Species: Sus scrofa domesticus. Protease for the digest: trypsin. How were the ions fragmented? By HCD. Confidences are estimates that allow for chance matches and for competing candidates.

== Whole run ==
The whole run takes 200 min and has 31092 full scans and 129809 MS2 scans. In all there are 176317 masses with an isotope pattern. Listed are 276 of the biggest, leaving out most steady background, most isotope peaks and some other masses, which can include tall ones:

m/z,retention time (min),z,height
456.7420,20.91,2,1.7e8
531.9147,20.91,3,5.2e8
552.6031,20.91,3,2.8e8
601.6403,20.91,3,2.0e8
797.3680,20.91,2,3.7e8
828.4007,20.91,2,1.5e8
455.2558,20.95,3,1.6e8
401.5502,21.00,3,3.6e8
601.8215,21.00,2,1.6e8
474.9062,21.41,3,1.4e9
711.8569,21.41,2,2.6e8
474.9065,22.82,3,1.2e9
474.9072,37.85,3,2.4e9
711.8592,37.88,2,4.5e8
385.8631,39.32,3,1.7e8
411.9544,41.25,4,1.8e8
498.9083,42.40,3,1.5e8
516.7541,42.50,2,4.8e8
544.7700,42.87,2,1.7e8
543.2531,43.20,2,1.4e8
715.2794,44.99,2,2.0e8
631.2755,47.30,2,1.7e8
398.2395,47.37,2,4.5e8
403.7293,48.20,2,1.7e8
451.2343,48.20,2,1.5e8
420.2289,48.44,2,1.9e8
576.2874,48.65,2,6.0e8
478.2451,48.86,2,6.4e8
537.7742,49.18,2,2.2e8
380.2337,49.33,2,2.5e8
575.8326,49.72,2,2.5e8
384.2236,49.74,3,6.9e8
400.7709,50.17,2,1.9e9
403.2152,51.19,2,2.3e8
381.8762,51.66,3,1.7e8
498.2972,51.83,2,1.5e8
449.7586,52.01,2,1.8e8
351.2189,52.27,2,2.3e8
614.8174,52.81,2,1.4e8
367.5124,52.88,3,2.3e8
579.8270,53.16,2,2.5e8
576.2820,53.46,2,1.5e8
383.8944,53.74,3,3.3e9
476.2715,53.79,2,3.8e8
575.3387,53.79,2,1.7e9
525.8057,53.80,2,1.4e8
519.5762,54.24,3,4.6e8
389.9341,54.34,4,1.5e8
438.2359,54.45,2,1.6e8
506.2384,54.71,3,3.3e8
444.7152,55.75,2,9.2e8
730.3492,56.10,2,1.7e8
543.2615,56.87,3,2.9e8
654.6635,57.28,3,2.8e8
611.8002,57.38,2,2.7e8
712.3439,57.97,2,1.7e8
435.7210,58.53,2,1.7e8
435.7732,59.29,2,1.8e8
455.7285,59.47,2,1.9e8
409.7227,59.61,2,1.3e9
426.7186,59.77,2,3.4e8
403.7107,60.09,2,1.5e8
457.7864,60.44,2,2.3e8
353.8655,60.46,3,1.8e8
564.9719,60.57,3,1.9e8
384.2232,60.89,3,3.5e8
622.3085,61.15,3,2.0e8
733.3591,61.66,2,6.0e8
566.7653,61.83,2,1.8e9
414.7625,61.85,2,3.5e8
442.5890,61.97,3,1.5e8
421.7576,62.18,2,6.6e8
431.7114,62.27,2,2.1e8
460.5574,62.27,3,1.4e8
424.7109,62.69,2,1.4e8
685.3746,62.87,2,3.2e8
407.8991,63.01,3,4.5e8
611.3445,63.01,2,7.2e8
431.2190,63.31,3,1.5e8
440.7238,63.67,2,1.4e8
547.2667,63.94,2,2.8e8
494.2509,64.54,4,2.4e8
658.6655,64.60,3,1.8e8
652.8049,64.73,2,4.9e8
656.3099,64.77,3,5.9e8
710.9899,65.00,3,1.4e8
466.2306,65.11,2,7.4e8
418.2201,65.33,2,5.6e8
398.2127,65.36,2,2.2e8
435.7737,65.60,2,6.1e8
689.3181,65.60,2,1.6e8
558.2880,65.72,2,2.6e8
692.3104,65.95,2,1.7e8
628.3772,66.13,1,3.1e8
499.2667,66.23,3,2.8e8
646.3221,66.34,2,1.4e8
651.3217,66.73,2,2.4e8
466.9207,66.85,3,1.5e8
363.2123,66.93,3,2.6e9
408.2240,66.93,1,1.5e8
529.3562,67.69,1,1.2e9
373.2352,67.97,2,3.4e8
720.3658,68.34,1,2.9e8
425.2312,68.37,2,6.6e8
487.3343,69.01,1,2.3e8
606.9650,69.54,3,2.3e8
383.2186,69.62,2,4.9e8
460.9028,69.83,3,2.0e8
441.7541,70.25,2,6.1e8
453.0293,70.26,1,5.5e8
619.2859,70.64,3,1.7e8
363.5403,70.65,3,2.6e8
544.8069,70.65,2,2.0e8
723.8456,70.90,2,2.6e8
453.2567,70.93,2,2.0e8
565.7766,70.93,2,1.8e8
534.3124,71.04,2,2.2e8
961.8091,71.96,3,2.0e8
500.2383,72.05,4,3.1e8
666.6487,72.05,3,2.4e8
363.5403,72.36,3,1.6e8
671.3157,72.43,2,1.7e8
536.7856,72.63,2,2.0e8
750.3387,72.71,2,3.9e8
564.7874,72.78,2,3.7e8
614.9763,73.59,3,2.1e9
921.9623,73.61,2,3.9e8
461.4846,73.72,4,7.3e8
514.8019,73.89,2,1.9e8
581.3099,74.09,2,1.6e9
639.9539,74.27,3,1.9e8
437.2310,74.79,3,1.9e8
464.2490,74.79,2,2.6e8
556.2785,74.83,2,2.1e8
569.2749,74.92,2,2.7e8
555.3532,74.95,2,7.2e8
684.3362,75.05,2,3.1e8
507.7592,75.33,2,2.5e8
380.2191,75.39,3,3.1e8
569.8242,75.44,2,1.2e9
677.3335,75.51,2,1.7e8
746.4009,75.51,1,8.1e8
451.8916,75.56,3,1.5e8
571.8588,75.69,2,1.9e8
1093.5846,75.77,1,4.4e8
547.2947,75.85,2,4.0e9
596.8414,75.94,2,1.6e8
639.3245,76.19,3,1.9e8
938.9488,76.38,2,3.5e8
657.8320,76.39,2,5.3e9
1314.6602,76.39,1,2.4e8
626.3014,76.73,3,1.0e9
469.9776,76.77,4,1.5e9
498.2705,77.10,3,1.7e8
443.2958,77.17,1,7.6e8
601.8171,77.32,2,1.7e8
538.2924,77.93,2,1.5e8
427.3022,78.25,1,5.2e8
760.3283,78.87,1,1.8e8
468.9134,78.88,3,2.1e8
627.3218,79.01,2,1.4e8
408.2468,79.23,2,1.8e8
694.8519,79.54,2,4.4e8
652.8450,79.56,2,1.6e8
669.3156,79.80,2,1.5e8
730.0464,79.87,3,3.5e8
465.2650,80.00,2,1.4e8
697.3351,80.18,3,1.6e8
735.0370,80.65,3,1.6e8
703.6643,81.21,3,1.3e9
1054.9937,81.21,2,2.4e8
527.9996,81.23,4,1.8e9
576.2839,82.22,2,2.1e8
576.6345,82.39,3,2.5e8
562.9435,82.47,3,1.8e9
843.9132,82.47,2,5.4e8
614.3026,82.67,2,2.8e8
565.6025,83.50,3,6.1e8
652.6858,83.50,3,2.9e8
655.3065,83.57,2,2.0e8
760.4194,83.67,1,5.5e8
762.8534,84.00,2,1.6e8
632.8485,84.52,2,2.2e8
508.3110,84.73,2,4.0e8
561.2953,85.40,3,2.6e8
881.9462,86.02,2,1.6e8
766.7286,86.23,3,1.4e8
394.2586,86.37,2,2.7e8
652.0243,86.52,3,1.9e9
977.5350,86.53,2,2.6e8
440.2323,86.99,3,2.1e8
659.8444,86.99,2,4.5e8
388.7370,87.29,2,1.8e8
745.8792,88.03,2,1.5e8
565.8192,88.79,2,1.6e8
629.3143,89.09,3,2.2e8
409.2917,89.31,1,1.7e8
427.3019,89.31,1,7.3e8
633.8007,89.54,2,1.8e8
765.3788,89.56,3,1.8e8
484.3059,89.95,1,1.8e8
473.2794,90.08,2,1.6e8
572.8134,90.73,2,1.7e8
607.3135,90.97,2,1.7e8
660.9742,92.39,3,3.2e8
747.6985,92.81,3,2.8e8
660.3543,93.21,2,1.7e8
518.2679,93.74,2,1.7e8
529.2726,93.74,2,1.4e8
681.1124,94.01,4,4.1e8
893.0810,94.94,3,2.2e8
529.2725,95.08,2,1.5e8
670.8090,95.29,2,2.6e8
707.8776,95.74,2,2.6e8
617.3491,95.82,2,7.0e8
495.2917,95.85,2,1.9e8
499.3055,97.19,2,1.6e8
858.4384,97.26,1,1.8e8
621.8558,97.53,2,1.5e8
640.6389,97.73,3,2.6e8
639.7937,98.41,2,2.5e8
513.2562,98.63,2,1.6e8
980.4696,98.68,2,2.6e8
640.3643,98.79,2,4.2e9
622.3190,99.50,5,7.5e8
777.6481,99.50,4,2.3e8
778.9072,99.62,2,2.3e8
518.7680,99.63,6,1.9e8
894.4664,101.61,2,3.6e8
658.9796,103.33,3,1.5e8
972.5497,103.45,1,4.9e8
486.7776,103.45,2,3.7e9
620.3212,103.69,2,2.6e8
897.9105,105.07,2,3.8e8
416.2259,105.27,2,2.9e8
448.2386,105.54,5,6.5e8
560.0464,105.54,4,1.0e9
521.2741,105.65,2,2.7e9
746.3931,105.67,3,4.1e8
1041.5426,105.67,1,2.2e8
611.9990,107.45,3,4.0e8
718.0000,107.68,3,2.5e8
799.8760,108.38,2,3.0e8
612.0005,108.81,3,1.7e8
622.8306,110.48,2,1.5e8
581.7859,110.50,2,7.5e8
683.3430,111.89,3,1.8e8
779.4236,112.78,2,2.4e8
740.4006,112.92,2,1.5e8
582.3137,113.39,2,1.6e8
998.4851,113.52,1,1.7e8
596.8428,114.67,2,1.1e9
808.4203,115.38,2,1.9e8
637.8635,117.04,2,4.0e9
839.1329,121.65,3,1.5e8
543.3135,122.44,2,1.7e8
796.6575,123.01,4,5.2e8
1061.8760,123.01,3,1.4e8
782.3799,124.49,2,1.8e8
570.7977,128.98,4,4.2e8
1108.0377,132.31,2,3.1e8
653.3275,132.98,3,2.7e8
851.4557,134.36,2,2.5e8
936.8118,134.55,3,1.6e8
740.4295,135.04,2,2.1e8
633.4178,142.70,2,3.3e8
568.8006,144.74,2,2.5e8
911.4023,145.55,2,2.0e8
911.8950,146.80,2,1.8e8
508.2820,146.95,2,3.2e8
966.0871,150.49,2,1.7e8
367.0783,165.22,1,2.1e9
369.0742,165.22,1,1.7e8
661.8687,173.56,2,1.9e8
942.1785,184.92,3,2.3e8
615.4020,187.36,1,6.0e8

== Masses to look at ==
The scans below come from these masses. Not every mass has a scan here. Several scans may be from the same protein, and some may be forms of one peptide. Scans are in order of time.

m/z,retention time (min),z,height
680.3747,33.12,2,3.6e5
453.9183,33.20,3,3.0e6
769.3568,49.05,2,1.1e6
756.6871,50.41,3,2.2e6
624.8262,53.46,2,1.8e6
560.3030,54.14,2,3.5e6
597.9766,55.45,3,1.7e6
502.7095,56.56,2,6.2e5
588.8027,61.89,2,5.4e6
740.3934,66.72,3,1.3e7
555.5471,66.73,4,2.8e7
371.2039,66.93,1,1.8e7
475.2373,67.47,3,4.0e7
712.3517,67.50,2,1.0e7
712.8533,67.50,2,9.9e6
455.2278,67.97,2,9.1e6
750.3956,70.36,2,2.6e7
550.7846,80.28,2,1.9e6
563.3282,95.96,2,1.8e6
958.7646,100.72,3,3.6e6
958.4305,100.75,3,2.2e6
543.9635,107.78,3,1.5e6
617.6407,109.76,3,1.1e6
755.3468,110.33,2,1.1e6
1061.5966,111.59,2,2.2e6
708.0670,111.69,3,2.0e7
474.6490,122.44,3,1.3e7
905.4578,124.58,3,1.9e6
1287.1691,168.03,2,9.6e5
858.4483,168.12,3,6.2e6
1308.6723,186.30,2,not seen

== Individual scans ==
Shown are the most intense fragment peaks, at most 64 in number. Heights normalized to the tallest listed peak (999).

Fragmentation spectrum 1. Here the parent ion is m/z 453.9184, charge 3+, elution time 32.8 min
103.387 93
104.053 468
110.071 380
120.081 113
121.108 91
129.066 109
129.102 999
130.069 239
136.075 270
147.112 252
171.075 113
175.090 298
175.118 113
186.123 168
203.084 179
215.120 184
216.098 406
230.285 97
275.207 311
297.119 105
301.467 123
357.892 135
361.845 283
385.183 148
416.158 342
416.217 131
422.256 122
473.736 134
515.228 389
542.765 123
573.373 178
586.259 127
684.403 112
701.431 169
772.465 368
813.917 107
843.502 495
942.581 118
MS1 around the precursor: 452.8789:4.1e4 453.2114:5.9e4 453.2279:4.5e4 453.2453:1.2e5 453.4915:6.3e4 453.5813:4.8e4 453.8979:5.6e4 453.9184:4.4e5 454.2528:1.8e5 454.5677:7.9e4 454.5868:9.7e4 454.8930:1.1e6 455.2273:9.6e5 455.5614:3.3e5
Fragment annotation: 147.11: y1+, 275.21: y2+, 573.37: y5+, 701.43: y6+, 772.47: y7+, 843.50: y8+, 422.26: y8++, 942.58: y9+, 203.08: b2+, 129.10: y1-H2O+, 684.40: y6-NH3+, 175.09: a2+, 385.18: internal-AAQN, 104.05: M immonium
Candidate peptides: {"MATNVAAQNAIKK": "99%"}
From: Talin 1 (TLN1, A0A8D0MJU2)

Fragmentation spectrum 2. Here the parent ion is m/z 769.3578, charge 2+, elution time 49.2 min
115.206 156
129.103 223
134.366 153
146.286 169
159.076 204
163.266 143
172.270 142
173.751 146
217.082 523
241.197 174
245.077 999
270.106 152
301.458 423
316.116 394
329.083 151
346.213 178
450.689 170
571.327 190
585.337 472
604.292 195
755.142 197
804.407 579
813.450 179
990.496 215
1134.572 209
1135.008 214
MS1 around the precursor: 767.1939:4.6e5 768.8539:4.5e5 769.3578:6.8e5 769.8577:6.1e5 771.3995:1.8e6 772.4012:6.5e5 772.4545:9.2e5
Fragment annotation: 346.21: y3+, 604.29: y5+, 804.41: y7+, 990.50: y9+, 1134.57: y11+, 245.08: b2+, 316.12: b3+, 129.10: y1-H2O+, 217.08: a2+, 159.08: internal-AS
Candidate peptides: {"DEASGSSVTVEEAQK picked at isotope +1": "99%"}
From: X-ray repair cross-complementing protein 5 (XRCC5, A0A8D1X099)

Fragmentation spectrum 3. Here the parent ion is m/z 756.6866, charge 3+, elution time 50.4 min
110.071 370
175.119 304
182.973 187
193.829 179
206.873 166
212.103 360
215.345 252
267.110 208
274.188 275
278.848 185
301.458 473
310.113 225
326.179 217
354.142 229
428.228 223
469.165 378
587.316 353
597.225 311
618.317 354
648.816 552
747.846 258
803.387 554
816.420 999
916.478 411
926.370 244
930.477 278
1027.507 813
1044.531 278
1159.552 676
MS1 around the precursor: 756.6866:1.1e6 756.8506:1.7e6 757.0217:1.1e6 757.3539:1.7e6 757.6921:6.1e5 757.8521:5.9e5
Fragment annotation: 175.12: y1+, 618.32: y6+, 816.42: y8+, 930.48: y9+, 1027.51: y10+, 267.11: b2+, 110.07: H immonium
Candidate peptides: {"EHASIDAQSGSGTPNPTTSASPR": "90%"}
From: NAD-dependent protein deacetylase sirtuin-2 (A0A4X1T1J8)

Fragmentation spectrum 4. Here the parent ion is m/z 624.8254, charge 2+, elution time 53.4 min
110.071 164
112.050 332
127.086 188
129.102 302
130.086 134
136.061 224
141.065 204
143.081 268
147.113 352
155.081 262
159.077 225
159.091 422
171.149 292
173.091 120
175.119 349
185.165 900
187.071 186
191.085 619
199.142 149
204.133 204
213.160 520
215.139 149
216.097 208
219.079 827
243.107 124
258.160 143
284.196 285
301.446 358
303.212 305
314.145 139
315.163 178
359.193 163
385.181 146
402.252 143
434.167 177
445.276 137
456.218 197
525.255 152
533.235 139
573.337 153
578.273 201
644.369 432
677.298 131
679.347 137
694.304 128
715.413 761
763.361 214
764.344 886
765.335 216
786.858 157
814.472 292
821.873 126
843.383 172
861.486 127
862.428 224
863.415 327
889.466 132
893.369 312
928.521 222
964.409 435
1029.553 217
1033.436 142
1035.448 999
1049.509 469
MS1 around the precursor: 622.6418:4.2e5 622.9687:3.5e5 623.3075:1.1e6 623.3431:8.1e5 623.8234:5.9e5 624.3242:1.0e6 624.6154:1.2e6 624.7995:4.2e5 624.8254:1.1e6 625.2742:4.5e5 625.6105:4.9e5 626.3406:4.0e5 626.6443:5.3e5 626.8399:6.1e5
Fragment annotation: 147.11: y1+, 445.28: y4+, 573.34: y5+, 644.37: y6+, 715.41: y7+, 814.47: y8+, 928.52: y9+, 1029.55: y10+, 219.08: b2+, 434.17: b4+, 533.24: b5+, 129.10: y1-H2O+, 130.09: y1-NH3+, 155.08: b2-CH4SO+, 191.09: a2+, 314.15: internal-AQN, 315.16: internal-TNV, 385.18: internal-AAQN
Candidate peptides: {"M(ox)ATNVAAQNAIK picked at isotope +1": "99%"}
From: Talin 1 (TLN1, A0A8D0MJU2)

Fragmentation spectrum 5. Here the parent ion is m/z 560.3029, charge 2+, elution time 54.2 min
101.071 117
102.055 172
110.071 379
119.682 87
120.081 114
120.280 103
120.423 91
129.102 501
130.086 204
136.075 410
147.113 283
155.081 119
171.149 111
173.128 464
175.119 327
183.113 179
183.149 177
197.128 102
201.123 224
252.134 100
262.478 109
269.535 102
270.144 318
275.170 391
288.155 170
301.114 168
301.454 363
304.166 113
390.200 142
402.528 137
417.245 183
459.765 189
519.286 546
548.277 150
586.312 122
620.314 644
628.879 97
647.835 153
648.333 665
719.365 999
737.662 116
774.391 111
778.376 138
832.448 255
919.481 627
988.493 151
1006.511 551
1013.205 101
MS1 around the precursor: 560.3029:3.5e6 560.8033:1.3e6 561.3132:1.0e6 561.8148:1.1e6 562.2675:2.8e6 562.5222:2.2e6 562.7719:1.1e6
Fragment annotation: 175.12: y1+, 519.29: y5+, 648.33: y6+, 719.37: y7+, 832.45: y8+, 919.48: y9+, 1006.51: y10+, 201.12: b2+, 288.16: b3+, 988.49: y10-H2O+, 183.11: b2-H2O+, 270.14: b3-H2O+, 173.13: a2+, 102.06: E immonium
Candidate peptides: {"ISSLAEGSVTR": "99%"}
From: X-ray repair cross-complementing protein 5 (XRCC5, A0A8D1X099)

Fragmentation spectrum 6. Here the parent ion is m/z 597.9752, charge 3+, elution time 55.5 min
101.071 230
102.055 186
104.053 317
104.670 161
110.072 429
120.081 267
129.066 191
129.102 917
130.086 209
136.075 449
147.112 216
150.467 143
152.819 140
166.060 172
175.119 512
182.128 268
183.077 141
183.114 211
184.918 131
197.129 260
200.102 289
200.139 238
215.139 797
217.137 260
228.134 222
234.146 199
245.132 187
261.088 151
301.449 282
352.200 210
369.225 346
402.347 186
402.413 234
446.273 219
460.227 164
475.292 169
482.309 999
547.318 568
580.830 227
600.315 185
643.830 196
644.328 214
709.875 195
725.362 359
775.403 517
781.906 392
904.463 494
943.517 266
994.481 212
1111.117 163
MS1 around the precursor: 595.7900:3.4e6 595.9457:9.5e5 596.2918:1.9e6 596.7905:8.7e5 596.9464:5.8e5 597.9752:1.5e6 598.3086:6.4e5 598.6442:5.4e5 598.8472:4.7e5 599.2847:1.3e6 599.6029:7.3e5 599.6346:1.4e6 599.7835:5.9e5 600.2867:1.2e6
Fragment annotation: 175.12: y1+, 446.27: y4+, 547.32: y5+, 904.46: y8+, 580.83: y10++, 709.88: y12++, 775.40: y13++, 102.06: a1+, 215.14: a2+, 104.05: M immonium
Candidate peptides: {"EIMEEKKEEVTGTLR": "99%"}
From: Talin 1 (TLN1, A0A8D0MJU2)

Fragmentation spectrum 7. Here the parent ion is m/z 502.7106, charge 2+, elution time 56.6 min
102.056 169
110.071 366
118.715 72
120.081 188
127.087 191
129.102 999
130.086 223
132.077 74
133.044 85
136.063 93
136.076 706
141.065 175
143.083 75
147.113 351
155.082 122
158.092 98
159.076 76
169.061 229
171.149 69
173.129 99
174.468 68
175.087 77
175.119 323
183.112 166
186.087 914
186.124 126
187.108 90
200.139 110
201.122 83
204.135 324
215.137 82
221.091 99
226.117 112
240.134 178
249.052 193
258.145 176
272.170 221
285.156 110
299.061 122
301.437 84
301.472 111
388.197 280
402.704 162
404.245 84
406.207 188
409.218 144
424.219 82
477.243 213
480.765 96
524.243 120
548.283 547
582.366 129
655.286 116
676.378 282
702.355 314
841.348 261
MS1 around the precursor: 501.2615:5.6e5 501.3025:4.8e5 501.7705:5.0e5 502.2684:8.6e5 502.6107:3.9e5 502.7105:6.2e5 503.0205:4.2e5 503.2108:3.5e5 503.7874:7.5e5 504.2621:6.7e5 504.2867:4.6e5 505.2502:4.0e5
Fragment annotation: 175.12: y1+, 409.22: y3+, 524.24: y4+, 655.29: y5+, 841.35: y7+, 221.09: b2+, 158.09: y1-NH3+, 102.06: E immonium, 136.08: Y immonium
Candidate peptides: {"YGEMDYAR": "99%"}
From: Ribosome assembly factor mrt4 (A0A8D1SZR1)

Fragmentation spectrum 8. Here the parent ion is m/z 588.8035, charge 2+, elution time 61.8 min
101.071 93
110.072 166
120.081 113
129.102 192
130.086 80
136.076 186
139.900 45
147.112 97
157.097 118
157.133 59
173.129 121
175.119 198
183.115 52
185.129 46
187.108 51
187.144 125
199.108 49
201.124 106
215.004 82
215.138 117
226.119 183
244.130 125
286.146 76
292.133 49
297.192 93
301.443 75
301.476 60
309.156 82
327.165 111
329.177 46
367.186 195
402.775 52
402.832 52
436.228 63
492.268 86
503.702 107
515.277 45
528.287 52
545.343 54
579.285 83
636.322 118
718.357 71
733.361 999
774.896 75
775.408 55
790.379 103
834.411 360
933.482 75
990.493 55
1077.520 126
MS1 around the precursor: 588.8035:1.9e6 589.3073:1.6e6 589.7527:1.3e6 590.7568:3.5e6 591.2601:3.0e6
Fragment annotation: 175.12: y1+, 436.23: y3+, 636.32: y5+, 733.36: y6+, 367.19: y6++, 834.41: y7+, 933.48: y8+, 1077.52: y10+, 157.10: b2+, 244.13: b3+, 226.12: b3-H2O+, 129.10: a2+, 173.13: internal-VT-CO, 187.11: internal-SV, 199.11: internal-TP, 201.12: internal-VT, 120.08: F immonium
Candidate peptides: {"VGSVTPAENFR": "99%"}
From: X-ray repair cross-complementing protein 5 (XRCC5, A0A8D1X099)

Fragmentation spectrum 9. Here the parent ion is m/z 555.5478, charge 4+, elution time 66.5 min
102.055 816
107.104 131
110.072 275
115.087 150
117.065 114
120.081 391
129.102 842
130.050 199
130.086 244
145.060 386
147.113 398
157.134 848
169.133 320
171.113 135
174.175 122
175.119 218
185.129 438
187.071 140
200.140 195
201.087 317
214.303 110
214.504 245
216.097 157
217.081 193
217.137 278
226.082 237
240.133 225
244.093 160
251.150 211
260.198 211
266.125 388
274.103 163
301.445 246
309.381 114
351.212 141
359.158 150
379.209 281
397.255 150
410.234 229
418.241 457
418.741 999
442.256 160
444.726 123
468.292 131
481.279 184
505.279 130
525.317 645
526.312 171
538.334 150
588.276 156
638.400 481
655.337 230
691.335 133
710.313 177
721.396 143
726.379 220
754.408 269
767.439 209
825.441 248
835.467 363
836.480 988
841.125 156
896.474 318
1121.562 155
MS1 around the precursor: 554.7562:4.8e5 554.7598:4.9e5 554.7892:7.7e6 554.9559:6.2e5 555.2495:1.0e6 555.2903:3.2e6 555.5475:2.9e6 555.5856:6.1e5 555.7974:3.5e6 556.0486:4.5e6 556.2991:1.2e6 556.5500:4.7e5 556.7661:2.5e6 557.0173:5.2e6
Fragment annotation: 147.11: y1+, 260.20: y2+, 397.26: y3+, 468.29: y4+, 525.32: y5+, 638.40: y6+, 767.44: y7+, 896.47: y8+, 726.38: y14++, 185.13: b2+, 129.10: y1-H2O+, 130.09: y1-NH3+, 1121.56: y10-H2O+, 157.13: a2+, 240.13: internal-PAA, 266.13: internal-GAH, 359.16: internal-ASEA, 379.21: internal-IGAH, 481.28: internal-PAAVAA, 102.06: E immonium, 110.07: H immonium
Candidate peptides: {"LASEAKPAAVAAENEEIGAHIK": "99%"}
From: Talin 1 (TLN1, A0A8D0MJU2)

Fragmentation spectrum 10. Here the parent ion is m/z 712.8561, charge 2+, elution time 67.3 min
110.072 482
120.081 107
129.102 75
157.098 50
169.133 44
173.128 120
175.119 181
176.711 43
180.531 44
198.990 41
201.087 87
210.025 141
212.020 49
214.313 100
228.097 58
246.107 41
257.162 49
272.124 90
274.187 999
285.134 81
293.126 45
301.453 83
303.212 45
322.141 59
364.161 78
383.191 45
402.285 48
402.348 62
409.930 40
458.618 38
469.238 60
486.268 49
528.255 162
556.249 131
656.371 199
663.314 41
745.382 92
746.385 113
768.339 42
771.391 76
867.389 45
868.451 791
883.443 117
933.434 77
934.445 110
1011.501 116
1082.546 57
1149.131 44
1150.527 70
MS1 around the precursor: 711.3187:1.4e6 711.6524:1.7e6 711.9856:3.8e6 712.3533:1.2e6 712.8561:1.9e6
Fragment annotation: 175.12: y1+, 274.19: y2+, 486.27: y4+, 656.37: y6+, 771.39: y7+, 868.45: y8+, 201.09: b2+, 272.12: b3+, 556.25: b5+, 768.34: b7+, 867.39: b8+, 1150.53: b11+, 257.16: y2-NH3+, 469.24: y4-NH3+, 528.26: a5+, 285.13: internal-FH, 383.19: internal-PDVA, 110.07: H immonium, 120.08: F immonium
Candidate peptides: {"EAAFHPDVAPDVR picked at isotope +1": "99%"}
From: Talin 1 (TLN1, A0A8D0MJU2)

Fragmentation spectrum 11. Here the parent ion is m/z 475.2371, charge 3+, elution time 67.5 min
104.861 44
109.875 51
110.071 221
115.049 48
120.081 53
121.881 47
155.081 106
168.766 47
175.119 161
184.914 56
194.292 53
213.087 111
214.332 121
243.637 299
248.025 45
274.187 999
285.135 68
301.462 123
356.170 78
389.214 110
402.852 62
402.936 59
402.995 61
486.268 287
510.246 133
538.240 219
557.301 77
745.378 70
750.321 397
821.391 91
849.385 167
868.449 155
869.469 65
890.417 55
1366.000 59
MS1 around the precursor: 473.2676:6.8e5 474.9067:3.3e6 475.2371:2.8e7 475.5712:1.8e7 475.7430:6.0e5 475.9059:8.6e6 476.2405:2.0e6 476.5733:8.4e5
Fragment annotation: 175.12: y1+, 274.19: y2+, 389.21: y3+, 486.27: y4+, 243.64: y4++, 557.30: y5+, 868.45: y8+, 538.24: b5-H2O+, 750.32: b7-H2O+, 849.39: b8-H2O+, 213.09: internal-PD, 285.14: internal-FH, 356.17: internal-AFH, 110.07: H immonium, 120.08: F immonium
Candidate peptides: {"EAAFHPDVAPDVR": "99%"}
From: Talin 1 (TLN1, A0A8D0MJU2)

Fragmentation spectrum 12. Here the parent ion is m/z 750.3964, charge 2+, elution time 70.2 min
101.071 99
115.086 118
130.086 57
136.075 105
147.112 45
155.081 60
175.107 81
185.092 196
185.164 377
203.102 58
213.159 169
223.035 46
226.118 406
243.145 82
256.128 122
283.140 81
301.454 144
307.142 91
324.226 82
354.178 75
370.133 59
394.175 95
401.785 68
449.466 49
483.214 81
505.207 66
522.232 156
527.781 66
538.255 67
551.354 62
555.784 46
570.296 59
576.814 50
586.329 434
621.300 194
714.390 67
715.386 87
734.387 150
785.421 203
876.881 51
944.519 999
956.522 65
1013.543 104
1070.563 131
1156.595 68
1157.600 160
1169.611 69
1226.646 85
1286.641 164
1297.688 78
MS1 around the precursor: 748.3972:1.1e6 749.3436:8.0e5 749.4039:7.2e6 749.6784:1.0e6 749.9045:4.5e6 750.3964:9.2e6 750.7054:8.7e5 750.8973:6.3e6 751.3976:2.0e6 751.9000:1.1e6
Fragment annotation: 147.11: y1+, 307.14: y2+, 394.18: y3+, 522.23: y4+, 621.30: y5+, 734.39: y6+, 944.52: y8+, 1226.65: y11+, 1297.69: y12+, 203.10: b2+, 130.09: y1-NH3+, 505.21: y4-NH3+, 185.09: b2-H2O+, 256.13: b3-H2O+, 538.26: b6-H2O+, 175.11: a2+, 155.08: internal-GP, 185.16: internal-LV-CO, 213.16: internal-LV, 226.12: internal-PQ, 283.14: internal-GPQ, 324.23: internal-PLL, 354.18: internal-AGPQ, 551.35: internal-PLLVQ, 101.07: Q immonium
Candidate peptides: {"TTAGPQPLLVQSC(cam)K": "99%"}
From: Talin 1 (TLN1, A0A8D0MJU2)

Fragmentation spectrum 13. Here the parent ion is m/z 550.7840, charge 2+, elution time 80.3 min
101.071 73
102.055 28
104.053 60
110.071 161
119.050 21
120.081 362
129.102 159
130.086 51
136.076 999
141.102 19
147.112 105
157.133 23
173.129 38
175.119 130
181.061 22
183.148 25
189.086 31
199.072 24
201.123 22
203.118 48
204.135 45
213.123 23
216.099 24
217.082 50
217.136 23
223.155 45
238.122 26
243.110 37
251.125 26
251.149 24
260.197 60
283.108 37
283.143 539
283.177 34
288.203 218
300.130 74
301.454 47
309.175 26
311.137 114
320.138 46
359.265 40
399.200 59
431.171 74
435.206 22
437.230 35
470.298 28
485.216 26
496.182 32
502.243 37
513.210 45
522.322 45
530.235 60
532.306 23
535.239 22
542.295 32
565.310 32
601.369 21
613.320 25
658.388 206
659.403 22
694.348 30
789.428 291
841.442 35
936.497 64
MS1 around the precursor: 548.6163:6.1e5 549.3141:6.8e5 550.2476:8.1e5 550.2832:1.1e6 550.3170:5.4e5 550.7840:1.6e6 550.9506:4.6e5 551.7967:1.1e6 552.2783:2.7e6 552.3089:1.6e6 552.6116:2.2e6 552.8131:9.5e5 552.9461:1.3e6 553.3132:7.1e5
Fragment annotation: 147.11: y1+, 260.20: y2+, 359.27: y3+, 601.37: y5+, 658.39: y6+, 789.43: y7+, 936.50: y8+, 311.14: b2+, 129.10: y1-H2O+, 130.09: y1-NH3+, 470.30: y4-NH3+, 283.14: a2+, 243.11: internal-NQ, 300.13: internal-GNQ, 399.20: internal-GNQV, 431.17: internal-MGNQ, 101.07: Q immonium, 104.05: M immonium, 120.08: F immonium, 136.08: Y immonium
Candidate peptides: {"YFMGNQVLK picked at isotope +1": "99%"}
From: X-ray repair cross-complementing protein 5 (XRCC5, A0A8D1X099)

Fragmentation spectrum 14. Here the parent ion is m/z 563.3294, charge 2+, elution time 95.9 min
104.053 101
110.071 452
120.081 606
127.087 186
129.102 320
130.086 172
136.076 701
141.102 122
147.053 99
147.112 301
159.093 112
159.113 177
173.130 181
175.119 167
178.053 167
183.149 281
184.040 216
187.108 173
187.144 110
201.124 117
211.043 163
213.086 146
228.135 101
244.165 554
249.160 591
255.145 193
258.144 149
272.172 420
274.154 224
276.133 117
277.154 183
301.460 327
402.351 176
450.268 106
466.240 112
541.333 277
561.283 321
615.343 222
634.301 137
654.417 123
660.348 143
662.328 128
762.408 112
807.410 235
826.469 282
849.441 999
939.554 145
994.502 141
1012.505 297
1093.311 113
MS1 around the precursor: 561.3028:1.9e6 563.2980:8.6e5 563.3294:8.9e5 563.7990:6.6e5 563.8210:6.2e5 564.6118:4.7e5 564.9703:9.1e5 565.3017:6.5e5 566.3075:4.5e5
Fragment annotation: 147.11: y1+, 244.17: y2+, 541.33: y5+, 654.42: y6+, 826.47: y8+, 939.55: y9+, 187.11: b2+, 129.10: y1-H2O+, 130.09: y1-NH3+, 159.11: a2+
Candidate peptides: {"VSLGDLPTVPK": "99%"}
From: Zinc phosphodiesterase ELAC protein 2 (A0A8D1IJ51)

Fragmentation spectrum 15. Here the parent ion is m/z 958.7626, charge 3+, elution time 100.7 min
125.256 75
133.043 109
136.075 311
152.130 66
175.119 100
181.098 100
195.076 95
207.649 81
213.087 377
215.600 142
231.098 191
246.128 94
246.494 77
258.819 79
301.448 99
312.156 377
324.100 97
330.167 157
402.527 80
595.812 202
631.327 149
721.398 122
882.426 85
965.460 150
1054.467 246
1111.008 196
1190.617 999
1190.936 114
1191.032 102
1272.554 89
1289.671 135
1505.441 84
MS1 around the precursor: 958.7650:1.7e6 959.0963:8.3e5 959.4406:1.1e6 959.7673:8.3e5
Fragment annotation: 175.12: y1+, 721.40: y6+, 965.46: y8+, 1190.62: y10+, 595.81: y10++, 1289.67: y11+, 882.43: y15++, 1054.47: y18++, 1111.01: y19++, 1191.03: y20++, 1272.55: y21++, 231.10: b2+, 330.17: b3+, 213.09: b2-H2O+, 312.16: b3-H2O+, 324.10: internal-YC(cam), 133.04: C(cam) immonium, 136.08: Y immonium
Candidate peptides: {"ETVYC(cam)LNDDDETEVPKEDTIQGFR picked at isotope +1": "90%"}
From: X-ray repair cross-complementing protein 5 (XRCC5, A0A8D1X099)

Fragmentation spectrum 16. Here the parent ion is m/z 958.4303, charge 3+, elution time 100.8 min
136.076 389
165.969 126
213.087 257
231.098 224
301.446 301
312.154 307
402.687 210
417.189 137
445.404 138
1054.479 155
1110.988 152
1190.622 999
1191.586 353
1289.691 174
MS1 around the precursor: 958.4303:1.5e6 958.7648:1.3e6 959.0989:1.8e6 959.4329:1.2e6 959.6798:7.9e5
Fragment annotation: 1190.62: y10+, 1289.69: y11+, 1054.48: y18++, 231.10: b2+, 213.09: b2-H2O+, 312.15: b3-H2O+, 136.08: Y immonium
Candidate peptides: {"ETVYC(cam)LNDDDETEVPKEDTIQGFR": "60%"}
From: X-ray repair cross-complementing protein 5 (XRCC5, A0A8D1X099), if the peptide is right

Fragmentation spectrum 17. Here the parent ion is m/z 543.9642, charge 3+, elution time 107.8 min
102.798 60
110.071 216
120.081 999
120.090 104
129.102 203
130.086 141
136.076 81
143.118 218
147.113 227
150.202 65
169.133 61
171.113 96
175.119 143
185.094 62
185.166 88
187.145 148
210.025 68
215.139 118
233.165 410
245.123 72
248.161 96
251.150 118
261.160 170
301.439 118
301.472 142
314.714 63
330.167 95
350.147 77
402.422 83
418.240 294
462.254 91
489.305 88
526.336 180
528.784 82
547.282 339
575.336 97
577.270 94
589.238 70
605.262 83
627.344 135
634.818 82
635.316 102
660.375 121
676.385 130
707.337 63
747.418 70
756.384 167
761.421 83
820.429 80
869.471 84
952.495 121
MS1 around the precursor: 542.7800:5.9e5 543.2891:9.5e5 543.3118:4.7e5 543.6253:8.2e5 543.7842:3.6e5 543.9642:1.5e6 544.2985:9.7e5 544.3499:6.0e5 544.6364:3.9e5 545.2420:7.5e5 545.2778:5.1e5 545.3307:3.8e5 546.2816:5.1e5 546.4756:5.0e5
Fragment annotation: 175.12: y1+, 418.24: y4+, 547.28: y5+, 660.38: y6+, 761.42: y7+, 627.34: b5+, 756.38: b6+, 869.47: b7+, 245.12: y2-NH3+, 952.50: b8-H2O+
Candidate peptides: {"ERLLDELTLEGVSR": "99%"}
From: NAD-dependent protein deacetylase sirtuin-2 (A0A4X1T1J8)

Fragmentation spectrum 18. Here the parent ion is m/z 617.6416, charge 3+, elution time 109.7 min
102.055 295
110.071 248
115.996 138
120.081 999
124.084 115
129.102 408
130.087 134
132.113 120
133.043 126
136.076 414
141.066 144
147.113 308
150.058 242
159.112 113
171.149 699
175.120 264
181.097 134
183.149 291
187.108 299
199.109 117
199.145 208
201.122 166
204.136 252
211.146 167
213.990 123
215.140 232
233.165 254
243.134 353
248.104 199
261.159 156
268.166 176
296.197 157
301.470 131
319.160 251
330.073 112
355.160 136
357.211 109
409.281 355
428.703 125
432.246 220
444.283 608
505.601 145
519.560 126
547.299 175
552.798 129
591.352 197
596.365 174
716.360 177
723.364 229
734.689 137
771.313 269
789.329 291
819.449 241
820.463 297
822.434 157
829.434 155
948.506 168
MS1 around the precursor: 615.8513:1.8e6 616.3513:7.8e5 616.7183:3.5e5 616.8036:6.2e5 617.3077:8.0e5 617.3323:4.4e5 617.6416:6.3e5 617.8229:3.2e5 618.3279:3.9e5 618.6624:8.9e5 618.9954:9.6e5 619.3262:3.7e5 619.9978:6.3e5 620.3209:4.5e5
Fragment annotation: 147.11: y1+, 444.28: y4+, 591.35: y5+, 948.51: y8+, 789.33: b7+, 129.10: y1-H2O+, 130.09: y1-NH3+, 355.16: b3-H2O+, 771.31: b7-H2O+, 102.06: E immonium, 120.08: F immonium
Candidate peptides: {"KDEEEGTIEDLFPTVK picked at isotope +1": "90%"}
From: X-ray repair cross-complementing protein 5 (XRCC5, A0A8D1X099)

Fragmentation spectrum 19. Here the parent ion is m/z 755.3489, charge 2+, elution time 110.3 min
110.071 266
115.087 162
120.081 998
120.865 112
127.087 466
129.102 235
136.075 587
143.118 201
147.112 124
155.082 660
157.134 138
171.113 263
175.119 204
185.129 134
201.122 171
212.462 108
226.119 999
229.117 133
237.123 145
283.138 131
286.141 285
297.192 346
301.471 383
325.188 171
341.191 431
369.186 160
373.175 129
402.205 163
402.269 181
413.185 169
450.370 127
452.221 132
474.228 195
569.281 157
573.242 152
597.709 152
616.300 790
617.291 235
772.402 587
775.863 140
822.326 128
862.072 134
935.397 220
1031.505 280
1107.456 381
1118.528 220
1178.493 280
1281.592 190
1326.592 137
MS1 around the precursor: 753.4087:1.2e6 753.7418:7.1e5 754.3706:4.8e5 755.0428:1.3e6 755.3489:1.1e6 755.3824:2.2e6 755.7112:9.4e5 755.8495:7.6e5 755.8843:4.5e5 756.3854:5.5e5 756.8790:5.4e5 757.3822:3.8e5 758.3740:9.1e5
Fragment annotation: 175.12: y1+, 822.33: y6+, 935.40: y7+, 1107.46: y9+, 1178.49: y10+, 185.13: b2+, 157.13: a2+, 120.08: F immonium
Candidate peptides: {"ALFAGDLEEMEER": "99%"}
From: Zinc phosphodiesterase ELAC protein 2 (A0A8D1IJ51)
Looks chimeric with: GPAVGIDLGTTYSC(cam)VGVFQHGK (3+), giving 147.11: y1+, 155.08: b2+, 226.12: b3+, 325.19: b4+, 341.19: y3+, 772.40: y7+, 1031.51: y9+, 1281.59: y11+

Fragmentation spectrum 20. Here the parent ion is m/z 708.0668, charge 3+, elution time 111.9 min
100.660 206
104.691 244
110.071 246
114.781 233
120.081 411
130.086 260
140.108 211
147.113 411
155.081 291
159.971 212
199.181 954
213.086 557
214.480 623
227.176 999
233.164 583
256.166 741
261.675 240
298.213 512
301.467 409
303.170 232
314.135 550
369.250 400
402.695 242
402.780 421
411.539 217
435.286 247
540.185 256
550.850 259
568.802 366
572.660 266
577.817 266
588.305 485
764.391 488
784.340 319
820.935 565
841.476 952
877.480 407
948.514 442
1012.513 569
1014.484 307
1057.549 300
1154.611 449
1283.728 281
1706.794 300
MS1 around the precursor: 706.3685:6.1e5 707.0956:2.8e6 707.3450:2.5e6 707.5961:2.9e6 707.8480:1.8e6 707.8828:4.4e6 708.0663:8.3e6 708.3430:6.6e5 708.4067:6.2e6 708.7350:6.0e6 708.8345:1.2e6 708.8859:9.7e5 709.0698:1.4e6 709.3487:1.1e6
Fragment annotation: 147.11: y1+, 764.39: y15++, 820.94: y16++, 877.48: y17++, 948.51: y19++, 227.18: b2+, 298.21: b3+, 369.25: b4+, 130.09: y1-NH3+, 199.18: a2+, 256.17: internal-LAA
Candidate peptides: {"LLAALLEDEGGSGRPLLQAAK": "90%"}
From: Talin 1 (TLN1, A0A8D0MJU2)

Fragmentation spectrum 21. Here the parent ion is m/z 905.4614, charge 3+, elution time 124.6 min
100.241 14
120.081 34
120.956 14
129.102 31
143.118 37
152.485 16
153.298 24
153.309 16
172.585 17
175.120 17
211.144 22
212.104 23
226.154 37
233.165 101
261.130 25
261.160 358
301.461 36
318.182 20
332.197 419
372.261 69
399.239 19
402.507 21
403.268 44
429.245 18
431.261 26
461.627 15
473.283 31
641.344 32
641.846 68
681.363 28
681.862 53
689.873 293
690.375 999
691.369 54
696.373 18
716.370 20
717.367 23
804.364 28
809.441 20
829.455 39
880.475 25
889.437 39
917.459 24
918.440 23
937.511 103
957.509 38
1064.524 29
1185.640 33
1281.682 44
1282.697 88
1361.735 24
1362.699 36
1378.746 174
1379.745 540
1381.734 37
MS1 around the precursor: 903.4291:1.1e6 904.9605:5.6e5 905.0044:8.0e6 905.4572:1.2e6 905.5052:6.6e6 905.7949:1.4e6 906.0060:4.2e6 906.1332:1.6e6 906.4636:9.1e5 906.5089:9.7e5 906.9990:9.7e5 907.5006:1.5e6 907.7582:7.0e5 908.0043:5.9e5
Fragment annotation: 372.26: y3+, 804.36: y7+, 917.46: y8+, 1064.52: y9+, 889.44: y16++, 399.24: b3+, 696.37: b6+, 809.44: b7+, 880.48: b8+, 937.51: b9+, 129.10: y1-H2O+, 120.08: F immonium
Candidate peptides: {"ERIPEALAGPPSDFGLFLSDDDPKK": "90%"}
From: Talin 1 (TLN1, A0A8D0MJU2)
Looks chimeric with: LFAVPPNLQLNEQGLR (2+), giving 175.12: y1+, 261.16: b2+, 332.20: b3+, 473.28: y4+, 716.37: y6+, 829.46: y7+, 957.51: y8+, 1378.75: y12+

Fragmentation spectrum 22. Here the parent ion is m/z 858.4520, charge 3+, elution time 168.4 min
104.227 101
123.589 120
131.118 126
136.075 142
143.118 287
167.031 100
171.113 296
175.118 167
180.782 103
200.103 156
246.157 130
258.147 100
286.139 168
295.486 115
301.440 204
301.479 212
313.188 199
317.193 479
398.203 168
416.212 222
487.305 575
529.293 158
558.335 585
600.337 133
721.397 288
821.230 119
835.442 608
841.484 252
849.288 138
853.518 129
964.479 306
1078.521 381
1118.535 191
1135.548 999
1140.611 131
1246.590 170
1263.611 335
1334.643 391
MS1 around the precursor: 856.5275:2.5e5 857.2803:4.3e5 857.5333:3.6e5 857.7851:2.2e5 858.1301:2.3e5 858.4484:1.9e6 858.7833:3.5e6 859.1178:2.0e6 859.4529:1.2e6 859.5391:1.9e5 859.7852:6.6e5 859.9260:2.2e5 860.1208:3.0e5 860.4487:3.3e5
Fragment annotation: 175.12: y1+, 246.16: y2+, 317.19: y3+, 487.31: y5+, 558.34: y6+, 721.40: y7+, 835.44: y8+, 964.48: y9+, 1078.52: y10+, 1135.55: y11+, 1263.61: y12+, 1334.64: y13+, 171.11: b2+, 258.15: b3+, 416.21: b5+, 529.29: b6+, 600.34: b7+, 841.48: b9+, 1140.61: b12+, 1118.54: y11-NH3+, 1246.59: y12-NH3+, 398.20: b5-H2O+, 143.12: a2+, 200.10: internal-AQ, 286.14: internal-GEV, 313.19: internal-IAQ, 136.08: Y immonium
Candidate peptides: {"AVSSAIAQLLGEVAQGNENYAGIAAR": "99%"}
From: Talin 1 (TLN1, A0A8D0MJU2)

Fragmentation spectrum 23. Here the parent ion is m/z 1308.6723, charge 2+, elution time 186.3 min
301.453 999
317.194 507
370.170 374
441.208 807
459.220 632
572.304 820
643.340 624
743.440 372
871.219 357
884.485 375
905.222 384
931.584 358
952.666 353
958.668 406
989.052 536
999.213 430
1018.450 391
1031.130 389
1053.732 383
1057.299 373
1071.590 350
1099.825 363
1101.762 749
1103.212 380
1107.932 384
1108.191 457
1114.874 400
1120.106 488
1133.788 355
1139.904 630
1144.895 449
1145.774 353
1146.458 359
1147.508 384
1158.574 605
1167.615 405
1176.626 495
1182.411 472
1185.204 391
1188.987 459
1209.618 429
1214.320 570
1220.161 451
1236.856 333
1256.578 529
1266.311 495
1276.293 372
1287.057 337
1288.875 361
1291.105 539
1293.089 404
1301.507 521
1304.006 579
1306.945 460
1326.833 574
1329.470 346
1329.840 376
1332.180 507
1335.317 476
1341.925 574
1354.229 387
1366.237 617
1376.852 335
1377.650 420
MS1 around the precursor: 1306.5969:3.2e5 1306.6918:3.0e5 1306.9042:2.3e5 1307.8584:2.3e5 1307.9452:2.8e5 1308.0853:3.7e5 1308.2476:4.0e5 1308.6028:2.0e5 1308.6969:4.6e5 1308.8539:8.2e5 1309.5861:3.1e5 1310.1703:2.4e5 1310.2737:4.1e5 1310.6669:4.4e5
Fragment annotation: 317.19: y3+, 459.22: b5+, 572.30: b6+, 643.34: b7+, 884.49: b9+, 370.17: b4-H2O+, 441.21: b5-H2O+
Candidate peptides: {"(carb)-AVSSAIAQLLGEVAQGNENYAGIAAR": "40%"}
From: Talin 1 (TLN1, A0A8D0MJU2), if the peptide is right

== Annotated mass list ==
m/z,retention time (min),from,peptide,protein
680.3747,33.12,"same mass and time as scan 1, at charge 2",MATNVAAQNAIKK,TLN1
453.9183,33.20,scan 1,MATNVAAQNAIKK,TLN1
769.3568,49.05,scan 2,DEASGSSVTVEEAQK picked at isotope +1,XRCC5
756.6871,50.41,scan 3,EHASIDAQSGSGTPNPTTSASPR,NAD-dependent protein deacetylase sirtuin-2 (A0A4X1T1J8)
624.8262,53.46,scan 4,M(ox)ATNVAAQNAIK picked at isotope +1,TLN1
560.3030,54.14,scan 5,ISSLAEGSVTR,XRCC5
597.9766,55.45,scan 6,EIMEEKKEEVTGTLR,TLN1
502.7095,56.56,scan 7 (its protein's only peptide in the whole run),YGEMDYAR,Ribosome assembly factor mrt4 (A0A8D1SZR1) (rests on one peptide)
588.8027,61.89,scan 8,VGSVTPAENFR,XRCC5
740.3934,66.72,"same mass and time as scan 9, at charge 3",LASEAKPAAVAAENEEIGAHIK,TLN1
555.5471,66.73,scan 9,LASEAKPAAVAAENEEIGAHIK,TLN1
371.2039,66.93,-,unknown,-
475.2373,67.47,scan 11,EAAFHPDVAPDVR,TLN1
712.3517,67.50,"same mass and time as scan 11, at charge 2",EAAFHPDVAPDVR,TLN1
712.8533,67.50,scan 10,EAAFHPDVAPDVR picked at isotope +1,TLN1
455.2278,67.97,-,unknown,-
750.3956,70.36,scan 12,TTAGPQPLLVQSC(cam)K,TLN1
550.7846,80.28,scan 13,YFMGNQVLK picked at isotope +1,XRCC5
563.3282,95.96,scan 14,VSLGDLPTVPK,Zinc phosphodiesterase ELAC protein 2 (A0A8D1IJ51)
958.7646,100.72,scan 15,ETVYC(cam)LNDDDETEVPKEDTIQGFR picked at isotope +1,XRCC5
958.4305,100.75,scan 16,ETVYC(cam)LNDDDETEVPKEDTIQGFR (uncertain),"XRCC5, if the peptide is right"
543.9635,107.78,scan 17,ERLLDELTLEGVSR,NAD-dependent protein deacetylase sirtuin-2 (A0A4X1T1J8)
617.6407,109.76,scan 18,KDEEEGTIEDLFPTVK picked at isotope +1,XRCC5
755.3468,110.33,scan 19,ALFAGDLEEMEER,Zinc phosphodiesterase ELAC protein 2 (A0A8D1IJ51)
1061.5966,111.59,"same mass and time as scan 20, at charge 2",LLAALLEDEGGSGRPLLQAAK,TLN1
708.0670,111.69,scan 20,LLAALLEDEGGSGRPLLQAAK,TLN1
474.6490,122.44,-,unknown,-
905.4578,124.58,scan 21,ERIPEALAGPPSDFGLFLSDDDPKK,TLN1
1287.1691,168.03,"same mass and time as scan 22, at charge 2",AVSSAIAQLLGEVAQGNENYAGIAAR,TLN1
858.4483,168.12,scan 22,AVSSAIAQLLGEVAQGNENYAGIAAR,TLN1
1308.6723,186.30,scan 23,(carb)-AVSSAIAQLLGEVAQGNENYAGIAAR (only a guess),"TLN1, if the peptide is right"

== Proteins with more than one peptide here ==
- Scans 1, 4, 6, 9, 10, 11, 12, 20, 21 and 22: 9 peptides of Talin 1 (TLN1, A0A8D0MJU2). These scans cover residues 34-58, 132-146, 593-613, 899-911, 944-957, 1097-1122, 1963-1984 and 2288-2300 of its 2608 residues. Scan 23 may belong here too.
- Scans 2, 5, 8, 13, 15 and 18: 6 peptides of X-ray repair cross-complementing protein 5 (XRCC5, A0A8D1X099). These scans cover residues 361-384, 424-432, 535-550, 648-669 and 759-773 of its 835 residues. Scan 16 may belong here too.
- Scans 3 and 17: 2 peptides of NAD-dependent protein deacetylase sirtuin-2 (A0A4X1T1J8). These scans cover residues 152-165 and 444-466 of its 485 residues.
- Scans 14 and 19: 2 peptides of Zinc phosphodiesterase ELAC protein 2 (A0A8D1IJ51). These scans cover residues 804-814 and 821-833 of its 876 residues.